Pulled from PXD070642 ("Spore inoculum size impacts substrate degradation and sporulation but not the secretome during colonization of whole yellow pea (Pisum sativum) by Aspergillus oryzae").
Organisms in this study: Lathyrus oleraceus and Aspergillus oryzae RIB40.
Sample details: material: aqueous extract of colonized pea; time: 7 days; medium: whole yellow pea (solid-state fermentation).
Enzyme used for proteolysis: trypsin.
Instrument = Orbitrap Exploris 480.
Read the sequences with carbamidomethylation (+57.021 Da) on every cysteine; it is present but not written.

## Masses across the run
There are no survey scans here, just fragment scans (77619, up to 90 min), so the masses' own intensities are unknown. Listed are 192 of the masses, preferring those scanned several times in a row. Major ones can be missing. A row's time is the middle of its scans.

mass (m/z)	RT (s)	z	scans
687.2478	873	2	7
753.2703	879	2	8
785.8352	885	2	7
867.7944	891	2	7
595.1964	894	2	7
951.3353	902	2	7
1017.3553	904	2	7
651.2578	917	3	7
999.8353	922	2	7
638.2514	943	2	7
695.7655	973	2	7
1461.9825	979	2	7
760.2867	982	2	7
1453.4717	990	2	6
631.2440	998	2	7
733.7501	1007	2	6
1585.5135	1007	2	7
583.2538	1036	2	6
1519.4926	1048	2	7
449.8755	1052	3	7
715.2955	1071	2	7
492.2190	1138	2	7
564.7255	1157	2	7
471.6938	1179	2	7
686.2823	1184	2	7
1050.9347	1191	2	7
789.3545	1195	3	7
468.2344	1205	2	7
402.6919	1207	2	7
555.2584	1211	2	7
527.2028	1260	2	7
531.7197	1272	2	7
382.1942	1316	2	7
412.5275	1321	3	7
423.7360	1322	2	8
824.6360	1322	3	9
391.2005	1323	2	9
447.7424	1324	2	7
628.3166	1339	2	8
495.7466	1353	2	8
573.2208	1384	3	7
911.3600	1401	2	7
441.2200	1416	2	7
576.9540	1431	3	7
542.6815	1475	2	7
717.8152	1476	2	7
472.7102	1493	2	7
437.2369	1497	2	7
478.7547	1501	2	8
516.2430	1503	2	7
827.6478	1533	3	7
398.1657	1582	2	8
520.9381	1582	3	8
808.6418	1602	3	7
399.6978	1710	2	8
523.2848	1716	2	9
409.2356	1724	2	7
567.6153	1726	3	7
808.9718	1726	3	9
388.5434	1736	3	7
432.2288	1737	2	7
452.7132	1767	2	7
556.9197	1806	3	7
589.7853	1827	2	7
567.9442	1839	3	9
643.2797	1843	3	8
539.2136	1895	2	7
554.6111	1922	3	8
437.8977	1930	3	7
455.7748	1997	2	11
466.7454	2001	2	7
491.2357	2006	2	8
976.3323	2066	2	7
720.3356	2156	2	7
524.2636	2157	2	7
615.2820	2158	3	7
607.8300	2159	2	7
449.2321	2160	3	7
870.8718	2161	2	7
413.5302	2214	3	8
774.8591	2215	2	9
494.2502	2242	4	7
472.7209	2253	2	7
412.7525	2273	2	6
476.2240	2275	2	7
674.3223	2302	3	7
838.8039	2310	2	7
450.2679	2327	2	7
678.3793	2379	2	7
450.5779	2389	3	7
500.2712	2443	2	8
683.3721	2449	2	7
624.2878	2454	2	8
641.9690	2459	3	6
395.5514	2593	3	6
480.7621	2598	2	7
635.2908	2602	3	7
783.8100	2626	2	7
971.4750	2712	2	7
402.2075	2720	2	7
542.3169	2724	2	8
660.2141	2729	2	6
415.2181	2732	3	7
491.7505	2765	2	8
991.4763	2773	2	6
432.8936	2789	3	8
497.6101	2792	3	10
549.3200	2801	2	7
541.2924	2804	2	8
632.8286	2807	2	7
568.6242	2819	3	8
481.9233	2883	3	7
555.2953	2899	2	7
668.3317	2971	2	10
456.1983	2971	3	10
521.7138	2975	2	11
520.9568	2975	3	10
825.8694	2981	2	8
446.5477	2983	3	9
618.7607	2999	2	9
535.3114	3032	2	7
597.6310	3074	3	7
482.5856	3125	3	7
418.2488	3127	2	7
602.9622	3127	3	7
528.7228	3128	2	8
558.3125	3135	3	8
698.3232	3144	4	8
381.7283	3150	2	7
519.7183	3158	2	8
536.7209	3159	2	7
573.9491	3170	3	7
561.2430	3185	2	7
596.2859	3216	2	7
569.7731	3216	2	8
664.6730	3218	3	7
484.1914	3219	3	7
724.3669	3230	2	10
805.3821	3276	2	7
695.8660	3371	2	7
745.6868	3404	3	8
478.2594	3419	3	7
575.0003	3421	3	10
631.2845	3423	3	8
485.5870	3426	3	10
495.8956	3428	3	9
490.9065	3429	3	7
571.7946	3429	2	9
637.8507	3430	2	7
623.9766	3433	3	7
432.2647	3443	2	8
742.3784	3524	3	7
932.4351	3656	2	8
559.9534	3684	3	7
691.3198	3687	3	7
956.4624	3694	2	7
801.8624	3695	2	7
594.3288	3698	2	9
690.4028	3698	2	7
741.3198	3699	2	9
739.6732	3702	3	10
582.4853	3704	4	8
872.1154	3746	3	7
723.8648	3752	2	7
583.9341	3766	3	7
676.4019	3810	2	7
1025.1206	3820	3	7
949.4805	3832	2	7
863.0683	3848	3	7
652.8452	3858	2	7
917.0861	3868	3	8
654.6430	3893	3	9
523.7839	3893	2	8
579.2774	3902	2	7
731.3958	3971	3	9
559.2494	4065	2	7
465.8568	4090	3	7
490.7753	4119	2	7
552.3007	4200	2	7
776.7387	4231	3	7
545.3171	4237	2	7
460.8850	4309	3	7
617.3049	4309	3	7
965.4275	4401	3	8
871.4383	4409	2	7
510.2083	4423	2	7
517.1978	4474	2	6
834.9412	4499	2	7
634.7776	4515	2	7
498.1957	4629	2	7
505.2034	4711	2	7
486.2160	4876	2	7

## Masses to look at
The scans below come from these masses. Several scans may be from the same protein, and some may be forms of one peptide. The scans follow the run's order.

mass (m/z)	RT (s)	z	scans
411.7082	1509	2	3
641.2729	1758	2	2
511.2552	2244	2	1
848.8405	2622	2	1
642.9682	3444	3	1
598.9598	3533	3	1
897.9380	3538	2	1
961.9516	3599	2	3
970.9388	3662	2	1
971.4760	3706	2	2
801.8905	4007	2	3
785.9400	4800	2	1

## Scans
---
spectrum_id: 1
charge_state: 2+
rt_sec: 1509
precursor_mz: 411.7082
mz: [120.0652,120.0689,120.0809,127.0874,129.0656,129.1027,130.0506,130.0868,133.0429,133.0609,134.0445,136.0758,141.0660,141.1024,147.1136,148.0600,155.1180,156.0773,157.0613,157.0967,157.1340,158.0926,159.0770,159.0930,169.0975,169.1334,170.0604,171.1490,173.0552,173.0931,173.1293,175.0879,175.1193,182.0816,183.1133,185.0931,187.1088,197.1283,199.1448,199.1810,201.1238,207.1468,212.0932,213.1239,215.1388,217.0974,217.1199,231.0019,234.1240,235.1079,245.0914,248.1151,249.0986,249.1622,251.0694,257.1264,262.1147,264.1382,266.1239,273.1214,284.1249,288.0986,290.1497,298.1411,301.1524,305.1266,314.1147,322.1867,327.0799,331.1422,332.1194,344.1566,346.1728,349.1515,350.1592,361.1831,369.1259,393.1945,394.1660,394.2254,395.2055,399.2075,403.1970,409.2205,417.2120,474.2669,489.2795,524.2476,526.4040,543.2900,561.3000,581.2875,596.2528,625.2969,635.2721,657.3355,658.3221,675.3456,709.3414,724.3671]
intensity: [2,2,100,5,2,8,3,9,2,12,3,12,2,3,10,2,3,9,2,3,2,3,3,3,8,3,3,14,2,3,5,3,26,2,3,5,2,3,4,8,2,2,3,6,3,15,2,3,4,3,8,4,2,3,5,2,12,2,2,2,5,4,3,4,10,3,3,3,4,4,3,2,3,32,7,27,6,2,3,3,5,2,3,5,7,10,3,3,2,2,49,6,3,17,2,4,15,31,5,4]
Ion assignments: 175.1193: y1, 290.1497: y2, 361.1831: y3, 474.2669: y4, 561.3000: y5, 675.3456: y6, 262.1147: b2, 349.1515: b3, 158.0926: y1-NH3, 273.1214: y2-NH3, 344.1566: y3-NH3, 543.2900: y5-H2O, 657.3355: y6-H2O, 658.3221: y6-NH3, 245.0914: b2-NH3, 331.1422: b3-H2O, 234.1240: a2, 403.1970: precursor-NH3²⁺, 173.1293: SL-CO internal, 183.1133: SL-H2O internal, 201.1238: SL internal, 120.0809: Imm-F
Peptide call: FNSLADR (99%)
Source protein: DNA, SC038 (AO090038000337, Q2U2S6)

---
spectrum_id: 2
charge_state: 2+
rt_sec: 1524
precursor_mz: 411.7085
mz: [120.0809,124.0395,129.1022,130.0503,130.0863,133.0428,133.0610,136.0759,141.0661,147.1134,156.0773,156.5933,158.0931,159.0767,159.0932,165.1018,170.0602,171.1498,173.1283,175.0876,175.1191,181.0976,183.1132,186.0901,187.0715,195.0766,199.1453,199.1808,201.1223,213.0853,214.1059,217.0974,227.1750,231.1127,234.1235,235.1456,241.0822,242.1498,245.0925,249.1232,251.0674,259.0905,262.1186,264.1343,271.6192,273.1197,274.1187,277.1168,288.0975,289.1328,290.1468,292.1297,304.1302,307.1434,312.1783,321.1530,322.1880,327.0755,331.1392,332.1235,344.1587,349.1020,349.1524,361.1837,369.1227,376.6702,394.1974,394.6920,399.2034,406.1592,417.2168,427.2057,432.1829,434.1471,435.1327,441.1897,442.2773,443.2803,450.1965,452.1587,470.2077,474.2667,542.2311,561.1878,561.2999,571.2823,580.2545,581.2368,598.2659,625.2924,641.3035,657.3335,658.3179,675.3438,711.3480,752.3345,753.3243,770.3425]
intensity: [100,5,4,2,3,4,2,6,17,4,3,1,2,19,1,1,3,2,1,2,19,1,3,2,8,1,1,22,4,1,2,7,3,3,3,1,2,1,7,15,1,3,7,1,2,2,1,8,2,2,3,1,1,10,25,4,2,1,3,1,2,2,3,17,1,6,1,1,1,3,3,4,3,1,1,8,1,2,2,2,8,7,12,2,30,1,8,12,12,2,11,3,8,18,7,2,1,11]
Same precursor as scan 1 and at about the same time. Shared peaks include that scan's b2, b3, y1, y2, y3, y4, y5 and y6.
Ion assignments: 175.1191: y1, 290.1468: y2, 361.1837: y3, 474.2667: y4, 561.2999: y5, 675.3438: y6, 262.1186: b2, 349.1524: b3, 158.0931: y1-NH3, 273.1197: y2-NH3, 344.1587: y3-NH3, 657.3335: y6-H2O, 658.3179: y6-NH3, 245.0925: b2-NH3, 331.1392: b3-H2O, 332.1235: b3-NH3, 234.1235: a2, 321.1530: a3, 159.0767: AD-CO internal, 173.1283: SL-CO internal, 183.1132: SL-H2O internal, 187.0715: AD internal, 201.1223: SL internal, 120.0809: Imm-F
Peptide call: FNSLADR (99%)
Source protein: DNA, SC038 (AO090038000337, Q2U2S6)

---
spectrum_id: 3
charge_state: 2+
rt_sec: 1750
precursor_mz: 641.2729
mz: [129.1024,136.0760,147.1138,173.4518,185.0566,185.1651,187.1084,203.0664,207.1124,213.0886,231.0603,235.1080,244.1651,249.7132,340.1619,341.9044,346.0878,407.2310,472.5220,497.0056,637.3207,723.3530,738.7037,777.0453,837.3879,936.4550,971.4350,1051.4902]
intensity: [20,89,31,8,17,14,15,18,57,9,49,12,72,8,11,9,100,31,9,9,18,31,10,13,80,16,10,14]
Ion assignments: 147.1138: y1, 244.1651: y2, 407.2310: y3, 723.3530: y6, 837.3879: y7, 936.4550: y8, 1051.4902: y9, 231.0603: b2, 346.0878: b3, 129.1024: y1-H2O, 203.0664: a2, 136.0760: Imm-Y
Peptide call: DDDVNGCVYPK (99%)
Source protein: DNA, SC038 (AO090038000337, Q2U2S6)

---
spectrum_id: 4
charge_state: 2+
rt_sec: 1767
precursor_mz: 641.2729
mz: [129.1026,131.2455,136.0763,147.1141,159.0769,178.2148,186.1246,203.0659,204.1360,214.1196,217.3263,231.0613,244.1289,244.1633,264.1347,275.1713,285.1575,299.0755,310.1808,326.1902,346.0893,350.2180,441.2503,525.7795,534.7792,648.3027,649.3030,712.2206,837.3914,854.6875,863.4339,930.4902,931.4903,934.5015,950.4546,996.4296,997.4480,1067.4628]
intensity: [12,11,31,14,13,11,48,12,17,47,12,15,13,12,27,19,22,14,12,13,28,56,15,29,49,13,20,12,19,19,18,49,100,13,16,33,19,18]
Same precursor as scan 3 and at about the same time. Recurring here: scan 3's b2, b3, y1, y2 and y7.
Ion assignments: 147.1141: y1, 244.1633: y2, 837.3914: y7, 231.0613: b2, 346.0893: b3, 129.1026: y1-H2O, 649.3030: y5-NH3, 203.0659: a2, 136.0763: Imm-Y
Peptide call: DDDVNGCVYPK (99%)
Source protein: DNA, SC038 (AO090038000337, Q2U2S6)

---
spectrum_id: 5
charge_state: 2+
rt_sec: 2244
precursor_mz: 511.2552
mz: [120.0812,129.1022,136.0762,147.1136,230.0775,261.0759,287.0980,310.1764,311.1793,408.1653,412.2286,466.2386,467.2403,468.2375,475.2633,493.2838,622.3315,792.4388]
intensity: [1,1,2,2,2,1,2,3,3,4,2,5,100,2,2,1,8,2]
Ion assignments: 475.2633: y4, 622.3315: y5, 792.4388: y7, 230.0775: b2, 287.0980: b3, 120.0812: Imm-F
Peptide call: DNGIFVNSR (90%)
Source protein: DNA, SC038 (AO090038000337, Q2U2S6)

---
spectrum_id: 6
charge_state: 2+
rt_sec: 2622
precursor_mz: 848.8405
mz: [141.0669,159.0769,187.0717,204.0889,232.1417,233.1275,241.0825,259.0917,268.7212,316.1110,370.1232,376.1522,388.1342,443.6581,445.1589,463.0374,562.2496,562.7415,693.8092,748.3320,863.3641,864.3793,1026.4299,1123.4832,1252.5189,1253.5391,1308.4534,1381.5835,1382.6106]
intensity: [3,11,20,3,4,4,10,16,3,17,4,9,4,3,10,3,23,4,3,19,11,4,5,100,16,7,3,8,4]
Ion assignments: 232.1417: y2, 562.2496: y5, 748.3320: y6, 863.3641: y7, 1026.4299: y8, 1123.4832: y9, 1252.5189: y10, 1381.5835: y11, 187.0717: b2, 316.1110: b3, 445.1589: b4, 159.0769: a2, 241.0825: EE-H2O internal, 259.0917: EE internal, 370.1232: EEE-H2O internal, 376.1522: PYD internal, 388.1342: EEE internal
Peptide call: DAEEEPYDWSNEGR (99%)
Source protein: DNA, SC038 (AO090038000337, Q2U2S6)

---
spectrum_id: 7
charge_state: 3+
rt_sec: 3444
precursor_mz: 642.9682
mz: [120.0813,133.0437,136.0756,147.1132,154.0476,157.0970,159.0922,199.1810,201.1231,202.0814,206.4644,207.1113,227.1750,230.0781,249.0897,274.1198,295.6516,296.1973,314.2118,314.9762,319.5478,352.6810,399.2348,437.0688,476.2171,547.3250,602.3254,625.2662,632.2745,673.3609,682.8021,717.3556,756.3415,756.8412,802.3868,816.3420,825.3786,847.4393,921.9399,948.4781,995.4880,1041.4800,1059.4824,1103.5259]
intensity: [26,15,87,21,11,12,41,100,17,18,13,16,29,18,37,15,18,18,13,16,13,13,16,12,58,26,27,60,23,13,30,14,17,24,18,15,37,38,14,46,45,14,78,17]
Ion assignments: 147.1132: y1, 547.3250: y4, 847.4393: y7, 948.4781: y8, 249.0897: b2, 476.2171: b4, 816.3420: b7, 136.0756: Imm-Y, 159.0922: Imm-W
Peptide call: TM[Oxidation]INPQDYTGENPLW[Trp->Kynurenin]K (40%) / none of these (60%)
Source protein: DNA, SC038 (AO090038000337, Q2U2S6), if the peptide is right

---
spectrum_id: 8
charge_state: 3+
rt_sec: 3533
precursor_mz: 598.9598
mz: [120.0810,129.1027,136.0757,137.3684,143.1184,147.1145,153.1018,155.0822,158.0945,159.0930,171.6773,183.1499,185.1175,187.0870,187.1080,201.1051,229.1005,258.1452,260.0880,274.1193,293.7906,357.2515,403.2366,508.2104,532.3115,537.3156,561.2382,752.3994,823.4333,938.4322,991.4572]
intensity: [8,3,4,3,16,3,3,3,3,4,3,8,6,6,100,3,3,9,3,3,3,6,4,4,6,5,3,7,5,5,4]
Ion assignments: 147.1145: y1, 532.3115: y5, 752.3994: y7, 823.4333: y8, 258.1452: b3, 129.1027: y1-H2O, 153.1018: b2-H2O, 143.1184: a2, 260.0880: SDG internal, 136.0757: Imm-Y, 159.0930: Imm-W
Peptide call: GISDGIDWQAGYSAVQK (90%)
Source protein: DNA, SC038 (AO090038000337, Q2U2S6)

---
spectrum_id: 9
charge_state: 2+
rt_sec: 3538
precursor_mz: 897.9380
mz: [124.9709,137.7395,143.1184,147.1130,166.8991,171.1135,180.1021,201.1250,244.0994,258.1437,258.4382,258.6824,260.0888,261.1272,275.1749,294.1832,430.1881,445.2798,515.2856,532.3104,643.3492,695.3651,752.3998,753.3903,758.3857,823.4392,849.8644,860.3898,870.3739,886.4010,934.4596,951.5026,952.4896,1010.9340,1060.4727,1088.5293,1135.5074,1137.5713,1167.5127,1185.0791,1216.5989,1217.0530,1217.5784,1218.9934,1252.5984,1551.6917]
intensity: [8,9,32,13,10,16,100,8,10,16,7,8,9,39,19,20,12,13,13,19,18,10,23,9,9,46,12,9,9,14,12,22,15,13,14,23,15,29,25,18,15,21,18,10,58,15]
The same neutral mass as scan 8, at another charge and at about the same time. Shared peaks include that scan's b3, y1, y5, y7 and y8.
Ion assignments: 147.1130: y1, 275.1749: y2, 445.2798: y4, 532.3104: y5, 695.3651: y6, 752.3998: y7, 823.4392: y8, 951.5026: y9, 1137.5713: y10, 1252.5984: y11, 171.1135: b2, 258.1437: b3, 430.1881: b5, 515.2856: y5-NH3, 934.4596: y9-NH3, 143.1184: a2, 201.1250: IS internal, 260.0888: SDG internal
Peptide call: GISDGIDWQAGYSAVQK (99%)
Source protein: DNA, SC038 (AO090038000337, Q2U2S6)

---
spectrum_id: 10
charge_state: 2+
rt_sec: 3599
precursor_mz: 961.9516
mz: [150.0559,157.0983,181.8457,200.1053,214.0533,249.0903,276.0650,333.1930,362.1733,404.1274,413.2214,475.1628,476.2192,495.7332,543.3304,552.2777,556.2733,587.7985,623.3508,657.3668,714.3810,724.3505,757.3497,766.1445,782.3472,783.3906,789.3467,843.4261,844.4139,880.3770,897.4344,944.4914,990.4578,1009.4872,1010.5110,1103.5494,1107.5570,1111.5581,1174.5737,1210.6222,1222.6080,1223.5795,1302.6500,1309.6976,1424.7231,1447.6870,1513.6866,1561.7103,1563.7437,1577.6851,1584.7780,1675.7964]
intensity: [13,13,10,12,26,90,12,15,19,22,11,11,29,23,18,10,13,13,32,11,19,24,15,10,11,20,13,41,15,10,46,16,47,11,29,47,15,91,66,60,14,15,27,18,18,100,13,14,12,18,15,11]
Ion assignments: 333.1930: y2, 543.3304: y4, 657.3668: y5, 843.4261: y7, 944.4914: y8, 1107.5570: y9, 1447.6870: y12, 724.3505: y12²⁺, 1561.7103: y13, 249.0903: b2, 362.1733: b3, 476.2192: b4
Peptide call: TM[Oxidation]INPQDYTGENPLWK (99%)
Source protein: DNA, SC038 (AO090038000337, Q2U2S6)

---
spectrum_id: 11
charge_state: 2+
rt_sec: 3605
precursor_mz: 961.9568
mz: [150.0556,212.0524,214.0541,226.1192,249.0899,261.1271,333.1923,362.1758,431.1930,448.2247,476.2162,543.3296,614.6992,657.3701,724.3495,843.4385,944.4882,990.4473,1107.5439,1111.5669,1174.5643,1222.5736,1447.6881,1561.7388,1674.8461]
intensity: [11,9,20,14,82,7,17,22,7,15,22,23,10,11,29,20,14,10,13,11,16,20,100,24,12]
The same precursor as scan 10 and at about the same time. The peaks in common include scan 10's y4, y5, y7, y8, y9, y12, y12²⁺ and y13.
Ion assignments: 333.1923: y2, 543.3296: y4, 657.3701: y5, 843.4385: y7, 944.4882: y8, 1107.5439: y9, 1222.5736: y10, 1447.6881: y12, 724.3495: y12²⁺, 1561.7388: y13, 249.0899: b2, 362.1758: b3, 476.2162: b4, 448.2247: a4, 226.1192: PQ internal, 261.1271: M[Oxidation]I internal
Peptide call: TM[Oxidation]INPQDYTGENPLWK (90%)
Source protein: DNA, SC038 (AO090038000337, Q2U2S6)

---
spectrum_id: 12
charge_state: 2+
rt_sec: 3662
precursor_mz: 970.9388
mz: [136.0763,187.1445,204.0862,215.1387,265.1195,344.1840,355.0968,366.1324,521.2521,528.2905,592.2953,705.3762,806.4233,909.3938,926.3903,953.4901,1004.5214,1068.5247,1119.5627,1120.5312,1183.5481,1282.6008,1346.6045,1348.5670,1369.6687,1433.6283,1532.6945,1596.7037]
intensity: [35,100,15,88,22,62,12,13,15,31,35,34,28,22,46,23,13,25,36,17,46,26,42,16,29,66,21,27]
Ion assignments: 521.2521: y4, 592.2953: y5, 705.3762: y6, 806.4233: y7, 953.4901: y8, 1068.5247: y9, 1183.5481: y10, 1346.6045: y11, 1433.6283: y12, 1596.7037: y13, 215.1387: b2, 344.1840: b3, 528.2905: y5-CH4SO, 1004.5214: y9-CH4SO, 187.1445: a2, 366.1324: SYD internal, 136.0763: Imm-Y
Peptide call: TLEYSYDDFTIAQM[Oxidation]AR at M+1 (99%)
Source protein: DNA, SC038 (AO090038000337, Q2U2S6)

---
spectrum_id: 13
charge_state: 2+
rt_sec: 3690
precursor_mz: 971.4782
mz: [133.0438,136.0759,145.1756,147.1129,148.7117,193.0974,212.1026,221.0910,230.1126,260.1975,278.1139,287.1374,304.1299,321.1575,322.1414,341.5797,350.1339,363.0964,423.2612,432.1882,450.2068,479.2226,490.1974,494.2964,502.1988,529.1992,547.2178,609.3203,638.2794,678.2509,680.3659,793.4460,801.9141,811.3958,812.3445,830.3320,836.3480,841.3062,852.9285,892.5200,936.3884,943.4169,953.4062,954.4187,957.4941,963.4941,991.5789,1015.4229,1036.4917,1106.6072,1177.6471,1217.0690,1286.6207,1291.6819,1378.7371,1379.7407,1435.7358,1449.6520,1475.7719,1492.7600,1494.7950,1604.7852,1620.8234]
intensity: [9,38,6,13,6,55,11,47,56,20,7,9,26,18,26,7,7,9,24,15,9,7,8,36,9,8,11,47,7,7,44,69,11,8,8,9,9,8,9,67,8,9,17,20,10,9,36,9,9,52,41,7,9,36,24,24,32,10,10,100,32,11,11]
Ion assignments: 147.1129: y1, 260.1975: y2, 423.2612: y3, 494.2964: y4, 609.3203: y5, 680.3659: y6, 793.4460: y7, 892.5200: y8, 991.5789: y9, 1106.6072: y10, 1177.6471: y11, 1291.6819: y12, 1378.7371: y13, 1435.7358: y14, 1492.7600: y15, 1620.8234: y16, 221.0910: b2, 322.1414: b3, 450.2068: b4, 836.3480: b9, 801.9141: y16-H2O²⁺, 852.9285: y17-NH3²⁺, 304.1299: b3-H2O, 432.1882: b4-H2O, 490.1974: b5-NH3, 547.2178: b6-NH3, 193.0974: a2, 212.1026: TQ-H2O internal, 230.1126: TQ internal, 287.1374: TQG internal, 350.1339: DAY internal, 136.0759: Imm-Y, 1379.7407: y13+i
Peptide call: GYTQGGSNADVVLADAYLK (99%)
Source protein: DNA, SC038 (AO090038000337, Q2U2S6)

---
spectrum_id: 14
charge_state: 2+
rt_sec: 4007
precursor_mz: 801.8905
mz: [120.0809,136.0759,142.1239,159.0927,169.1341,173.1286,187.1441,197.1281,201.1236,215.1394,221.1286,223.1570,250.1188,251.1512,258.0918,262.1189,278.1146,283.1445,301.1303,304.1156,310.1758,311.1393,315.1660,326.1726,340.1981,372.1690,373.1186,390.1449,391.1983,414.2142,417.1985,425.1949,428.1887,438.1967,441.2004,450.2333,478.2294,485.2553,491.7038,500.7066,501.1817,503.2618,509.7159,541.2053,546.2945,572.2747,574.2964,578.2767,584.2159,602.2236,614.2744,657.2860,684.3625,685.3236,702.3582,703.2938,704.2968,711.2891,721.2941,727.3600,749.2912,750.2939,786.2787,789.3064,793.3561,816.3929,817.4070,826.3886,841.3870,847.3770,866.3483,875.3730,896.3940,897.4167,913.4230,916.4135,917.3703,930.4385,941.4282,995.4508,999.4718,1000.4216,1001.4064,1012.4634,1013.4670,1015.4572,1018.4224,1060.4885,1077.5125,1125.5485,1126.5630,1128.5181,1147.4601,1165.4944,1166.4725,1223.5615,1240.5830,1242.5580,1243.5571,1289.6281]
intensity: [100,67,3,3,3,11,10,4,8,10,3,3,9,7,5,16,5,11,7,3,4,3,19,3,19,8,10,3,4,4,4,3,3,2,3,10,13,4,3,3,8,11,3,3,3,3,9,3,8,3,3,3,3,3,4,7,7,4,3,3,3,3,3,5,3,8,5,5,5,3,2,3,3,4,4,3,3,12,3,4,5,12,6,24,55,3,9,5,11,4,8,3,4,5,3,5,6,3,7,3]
Ion assignments: 310.1758: y2, 572.2747: y4, 1012.4634: y8, 1125.5485: y9, 201.1236: b2, 315.1660: b3, 478.2294: b4, 173.1286: a2, 450.2333: a4, 326.1726: PVE internal, 391.1983: LNY internal, 441.2004: PVED internal, 703.2938: PVEDFD internal, 120.0809: Imm-F, 136.0759: Imm-Y
Peptide call: SLNYIPVEDFDYK (98%)
Source protein: DNA, SC038 (AO090038000337, Q2U2S6)

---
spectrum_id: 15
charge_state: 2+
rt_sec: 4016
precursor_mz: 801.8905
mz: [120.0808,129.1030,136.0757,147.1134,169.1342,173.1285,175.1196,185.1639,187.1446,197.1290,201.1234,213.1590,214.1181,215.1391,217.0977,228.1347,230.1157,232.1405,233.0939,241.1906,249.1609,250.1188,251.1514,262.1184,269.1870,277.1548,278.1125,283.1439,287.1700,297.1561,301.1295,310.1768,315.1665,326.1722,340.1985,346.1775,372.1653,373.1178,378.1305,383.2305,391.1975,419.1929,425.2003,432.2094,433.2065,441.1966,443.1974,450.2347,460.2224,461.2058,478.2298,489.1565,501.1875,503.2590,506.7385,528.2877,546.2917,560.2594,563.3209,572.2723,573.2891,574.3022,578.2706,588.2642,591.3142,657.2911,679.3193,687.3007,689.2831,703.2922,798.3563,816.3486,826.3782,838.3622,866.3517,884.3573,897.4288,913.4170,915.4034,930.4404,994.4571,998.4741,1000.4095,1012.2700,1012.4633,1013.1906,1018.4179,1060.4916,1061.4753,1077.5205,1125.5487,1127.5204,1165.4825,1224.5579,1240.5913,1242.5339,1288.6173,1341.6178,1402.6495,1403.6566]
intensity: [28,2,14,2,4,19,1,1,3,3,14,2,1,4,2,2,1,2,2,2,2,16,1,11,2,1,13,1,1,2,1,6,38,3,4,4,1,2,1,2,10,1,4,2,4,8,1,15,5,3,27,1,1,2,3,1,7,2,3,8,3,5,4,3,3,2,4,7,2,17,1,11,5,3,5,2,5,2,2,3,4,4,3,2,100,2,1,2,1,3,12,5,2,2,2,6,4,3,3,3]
Same precursor as scan 14 and at about the same time. Shared peaks include that scan's b2, b3, b4, y2, y4, y8 and y9.
Ion assignments: 147.1134: y1, 310.1768: y2, 425.2003: y3, 572.2723: y4, 687.3007: y5, 816.3486: y6, 915.4034: y7, 1012.4633: y8, 506.7385: y8²⁺, 1125.5487: y9, 1288.6173: y10, 1402.6495: y11, 201.1234: b2, 315.1665: b3, 478.2298: b4, 591.3142: b5, 129.1030: y1-H2O, 994.4571: y8-H2O, 297.1561: b3-H2O, 460.2224: b4-H2O, 461.2058: b4-NH3, 173.1285: a2, 287.1700: a3, 450.2347: a4, 563.3209: a5, 169.1342: PV-CO internal, 197.1290: PV internal, 228.1347: LN internal, 249.1609: YI-CO internal, 250.1188: NY-CO internal, 277.1548: YI internal, 278.1125: NY internal, 326.1722: PVE internal, 378.1305: DFD internal, 391.1975: LNY internal, 441.1966: PVED internal, 588.2642: PVEDF internal, 703.2922: PVEDFD internal, 120.0808: Imm-F, 136.0757: Imm-Y, 1403.6566: y11+i
Peptide call: SLNYIPVEDFDYK (99%)
Source protein: DNA, SC038 (AO090038000337, Q2U2S6)

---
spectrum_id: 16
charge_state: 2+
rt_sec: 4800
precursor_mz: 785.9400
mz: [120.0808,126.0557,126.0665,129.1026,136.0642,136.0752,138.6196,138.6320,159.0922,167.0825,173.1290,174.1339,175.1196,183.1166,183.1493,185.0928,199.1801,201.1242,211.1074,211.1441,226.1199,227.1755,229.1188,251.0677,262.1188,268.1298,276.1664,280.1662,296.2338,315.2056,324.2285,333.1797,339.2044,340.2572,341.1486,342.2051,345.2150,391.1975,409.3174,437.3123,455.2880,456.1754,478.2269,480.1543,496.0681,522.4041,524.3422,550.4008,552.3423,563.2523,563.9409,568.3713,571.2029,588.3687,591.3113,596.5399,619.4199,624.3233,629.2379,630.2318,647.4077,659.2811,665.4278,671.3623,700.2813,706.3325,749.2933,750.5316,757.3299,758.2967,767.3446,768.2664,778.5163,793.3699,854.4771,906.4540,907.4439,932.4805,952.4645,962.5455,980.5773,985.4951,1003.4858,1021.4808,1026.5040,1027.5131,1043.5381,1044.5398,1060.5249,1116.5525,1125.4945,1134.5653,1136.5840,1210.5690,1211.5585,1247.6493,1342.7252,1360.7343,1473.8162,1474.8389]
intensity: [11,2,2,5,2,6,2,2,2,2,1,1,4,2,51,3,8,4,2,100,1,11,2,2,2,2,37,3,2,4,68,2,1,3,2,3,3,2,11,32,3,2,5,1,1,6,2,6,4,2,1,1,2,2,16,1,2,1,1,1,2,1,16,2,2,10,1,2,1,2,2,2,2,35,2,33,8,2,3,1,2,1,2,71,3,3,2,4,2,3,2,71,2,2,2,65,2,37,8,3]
Ion assignments: 175.1196: y1, 276.1664: y2, 391.1975: y3, 478.2269: y4, 591.3113: y5, 706.3325: y6, 793.3699: y7, 906.4540: y8, 1021.4808: y9, 1134.5653: y10, 1247.6493: y11, 624.3233: y11²⁺, 1360.7343: y12, 1473.8162: y13, 211.1441: b2, 324.2285: b3, 437.3123: b4, 550.4008: b5, 665.4278: b6, 1116.5525: y10-H2O, 1342.7252: y12-H2O, 647.4077: b6-H2O, 183.1493: a2, 296.2338: a3, 409.3174: a4, 522.4041: a5, 173.1290: LS-CO internal, 199.1801: LI-CO internal, 201.1242: LS internal, 227.1755: LI internal, 229.1188: LD internal, 340.2572: LIL internal, 342.2051: LLD internal, 455.2880: ILLD internal
Peptide call: PLILLDLSDLSDTR (99%)
Source protein: DNA, SC038 (AO090038000337, Q2U2S6)

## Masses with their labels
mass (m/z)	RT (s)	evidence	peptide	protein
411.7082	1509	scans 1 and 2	FNSLADR	DNA, SC038 (Q2U2S6)
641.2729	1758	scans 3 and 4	DDDVNGCVYPK	DNA, SC038 (Q2U2S6)
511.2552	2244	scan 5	DNGIFVNSR	DNA, SC038 (Q2U2S6)
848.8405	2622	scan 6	DAEEEPYDWSNEGR	DNA, SC038 (Q2U2S6)
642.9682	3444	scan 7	TM[Oxidation]INPQDYTGENPLW[Trp->Kynurenin]K (only a guess)	DNA, SC038 (Q2U2S6), if the peptide is right
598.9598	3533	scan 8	GISDGIDWQAGYSAVQK	DNA, SC038 (Q2U2S6)
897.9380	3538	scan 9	GISDGIDWQAGYSAVQK	DNA, SC038 (Q2U2S6)
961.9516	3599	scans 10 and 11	TM[Oxidation]INPQDYTGENPLWK	DNA, SC038 (Q2U2S6)
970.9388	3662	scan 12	TLEYSYDDFTIAQM[Oxidation]AR at M+1	DNA, SC038 (Q2U2S6)
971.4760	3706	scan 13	GYTQGGSNADVVLADAYLK	DNA, SC038 (Q2U2S6)
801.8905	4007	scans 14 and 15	SLNYIPVEDFDYK	DNA, SC038 (Q2U2S6)
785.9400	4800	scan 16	PLILLDLSDLSDTR	DNA, SC038 (Q2U2S6)

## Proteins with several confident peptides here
- Scans 1, 2, 3, 4, 5, 6, 8, 9, 10, 11, 12, 13, 14, 15 and 16: 10 peptides of DNA, SC038 (AO090038000337, Q2U2S6). These scans cover residues 118-128, 180-193, 239-247, 281-287, 356-371, 426-475, 483-495 and 507-522 of its 805 residues. Scan 7 may belong here too.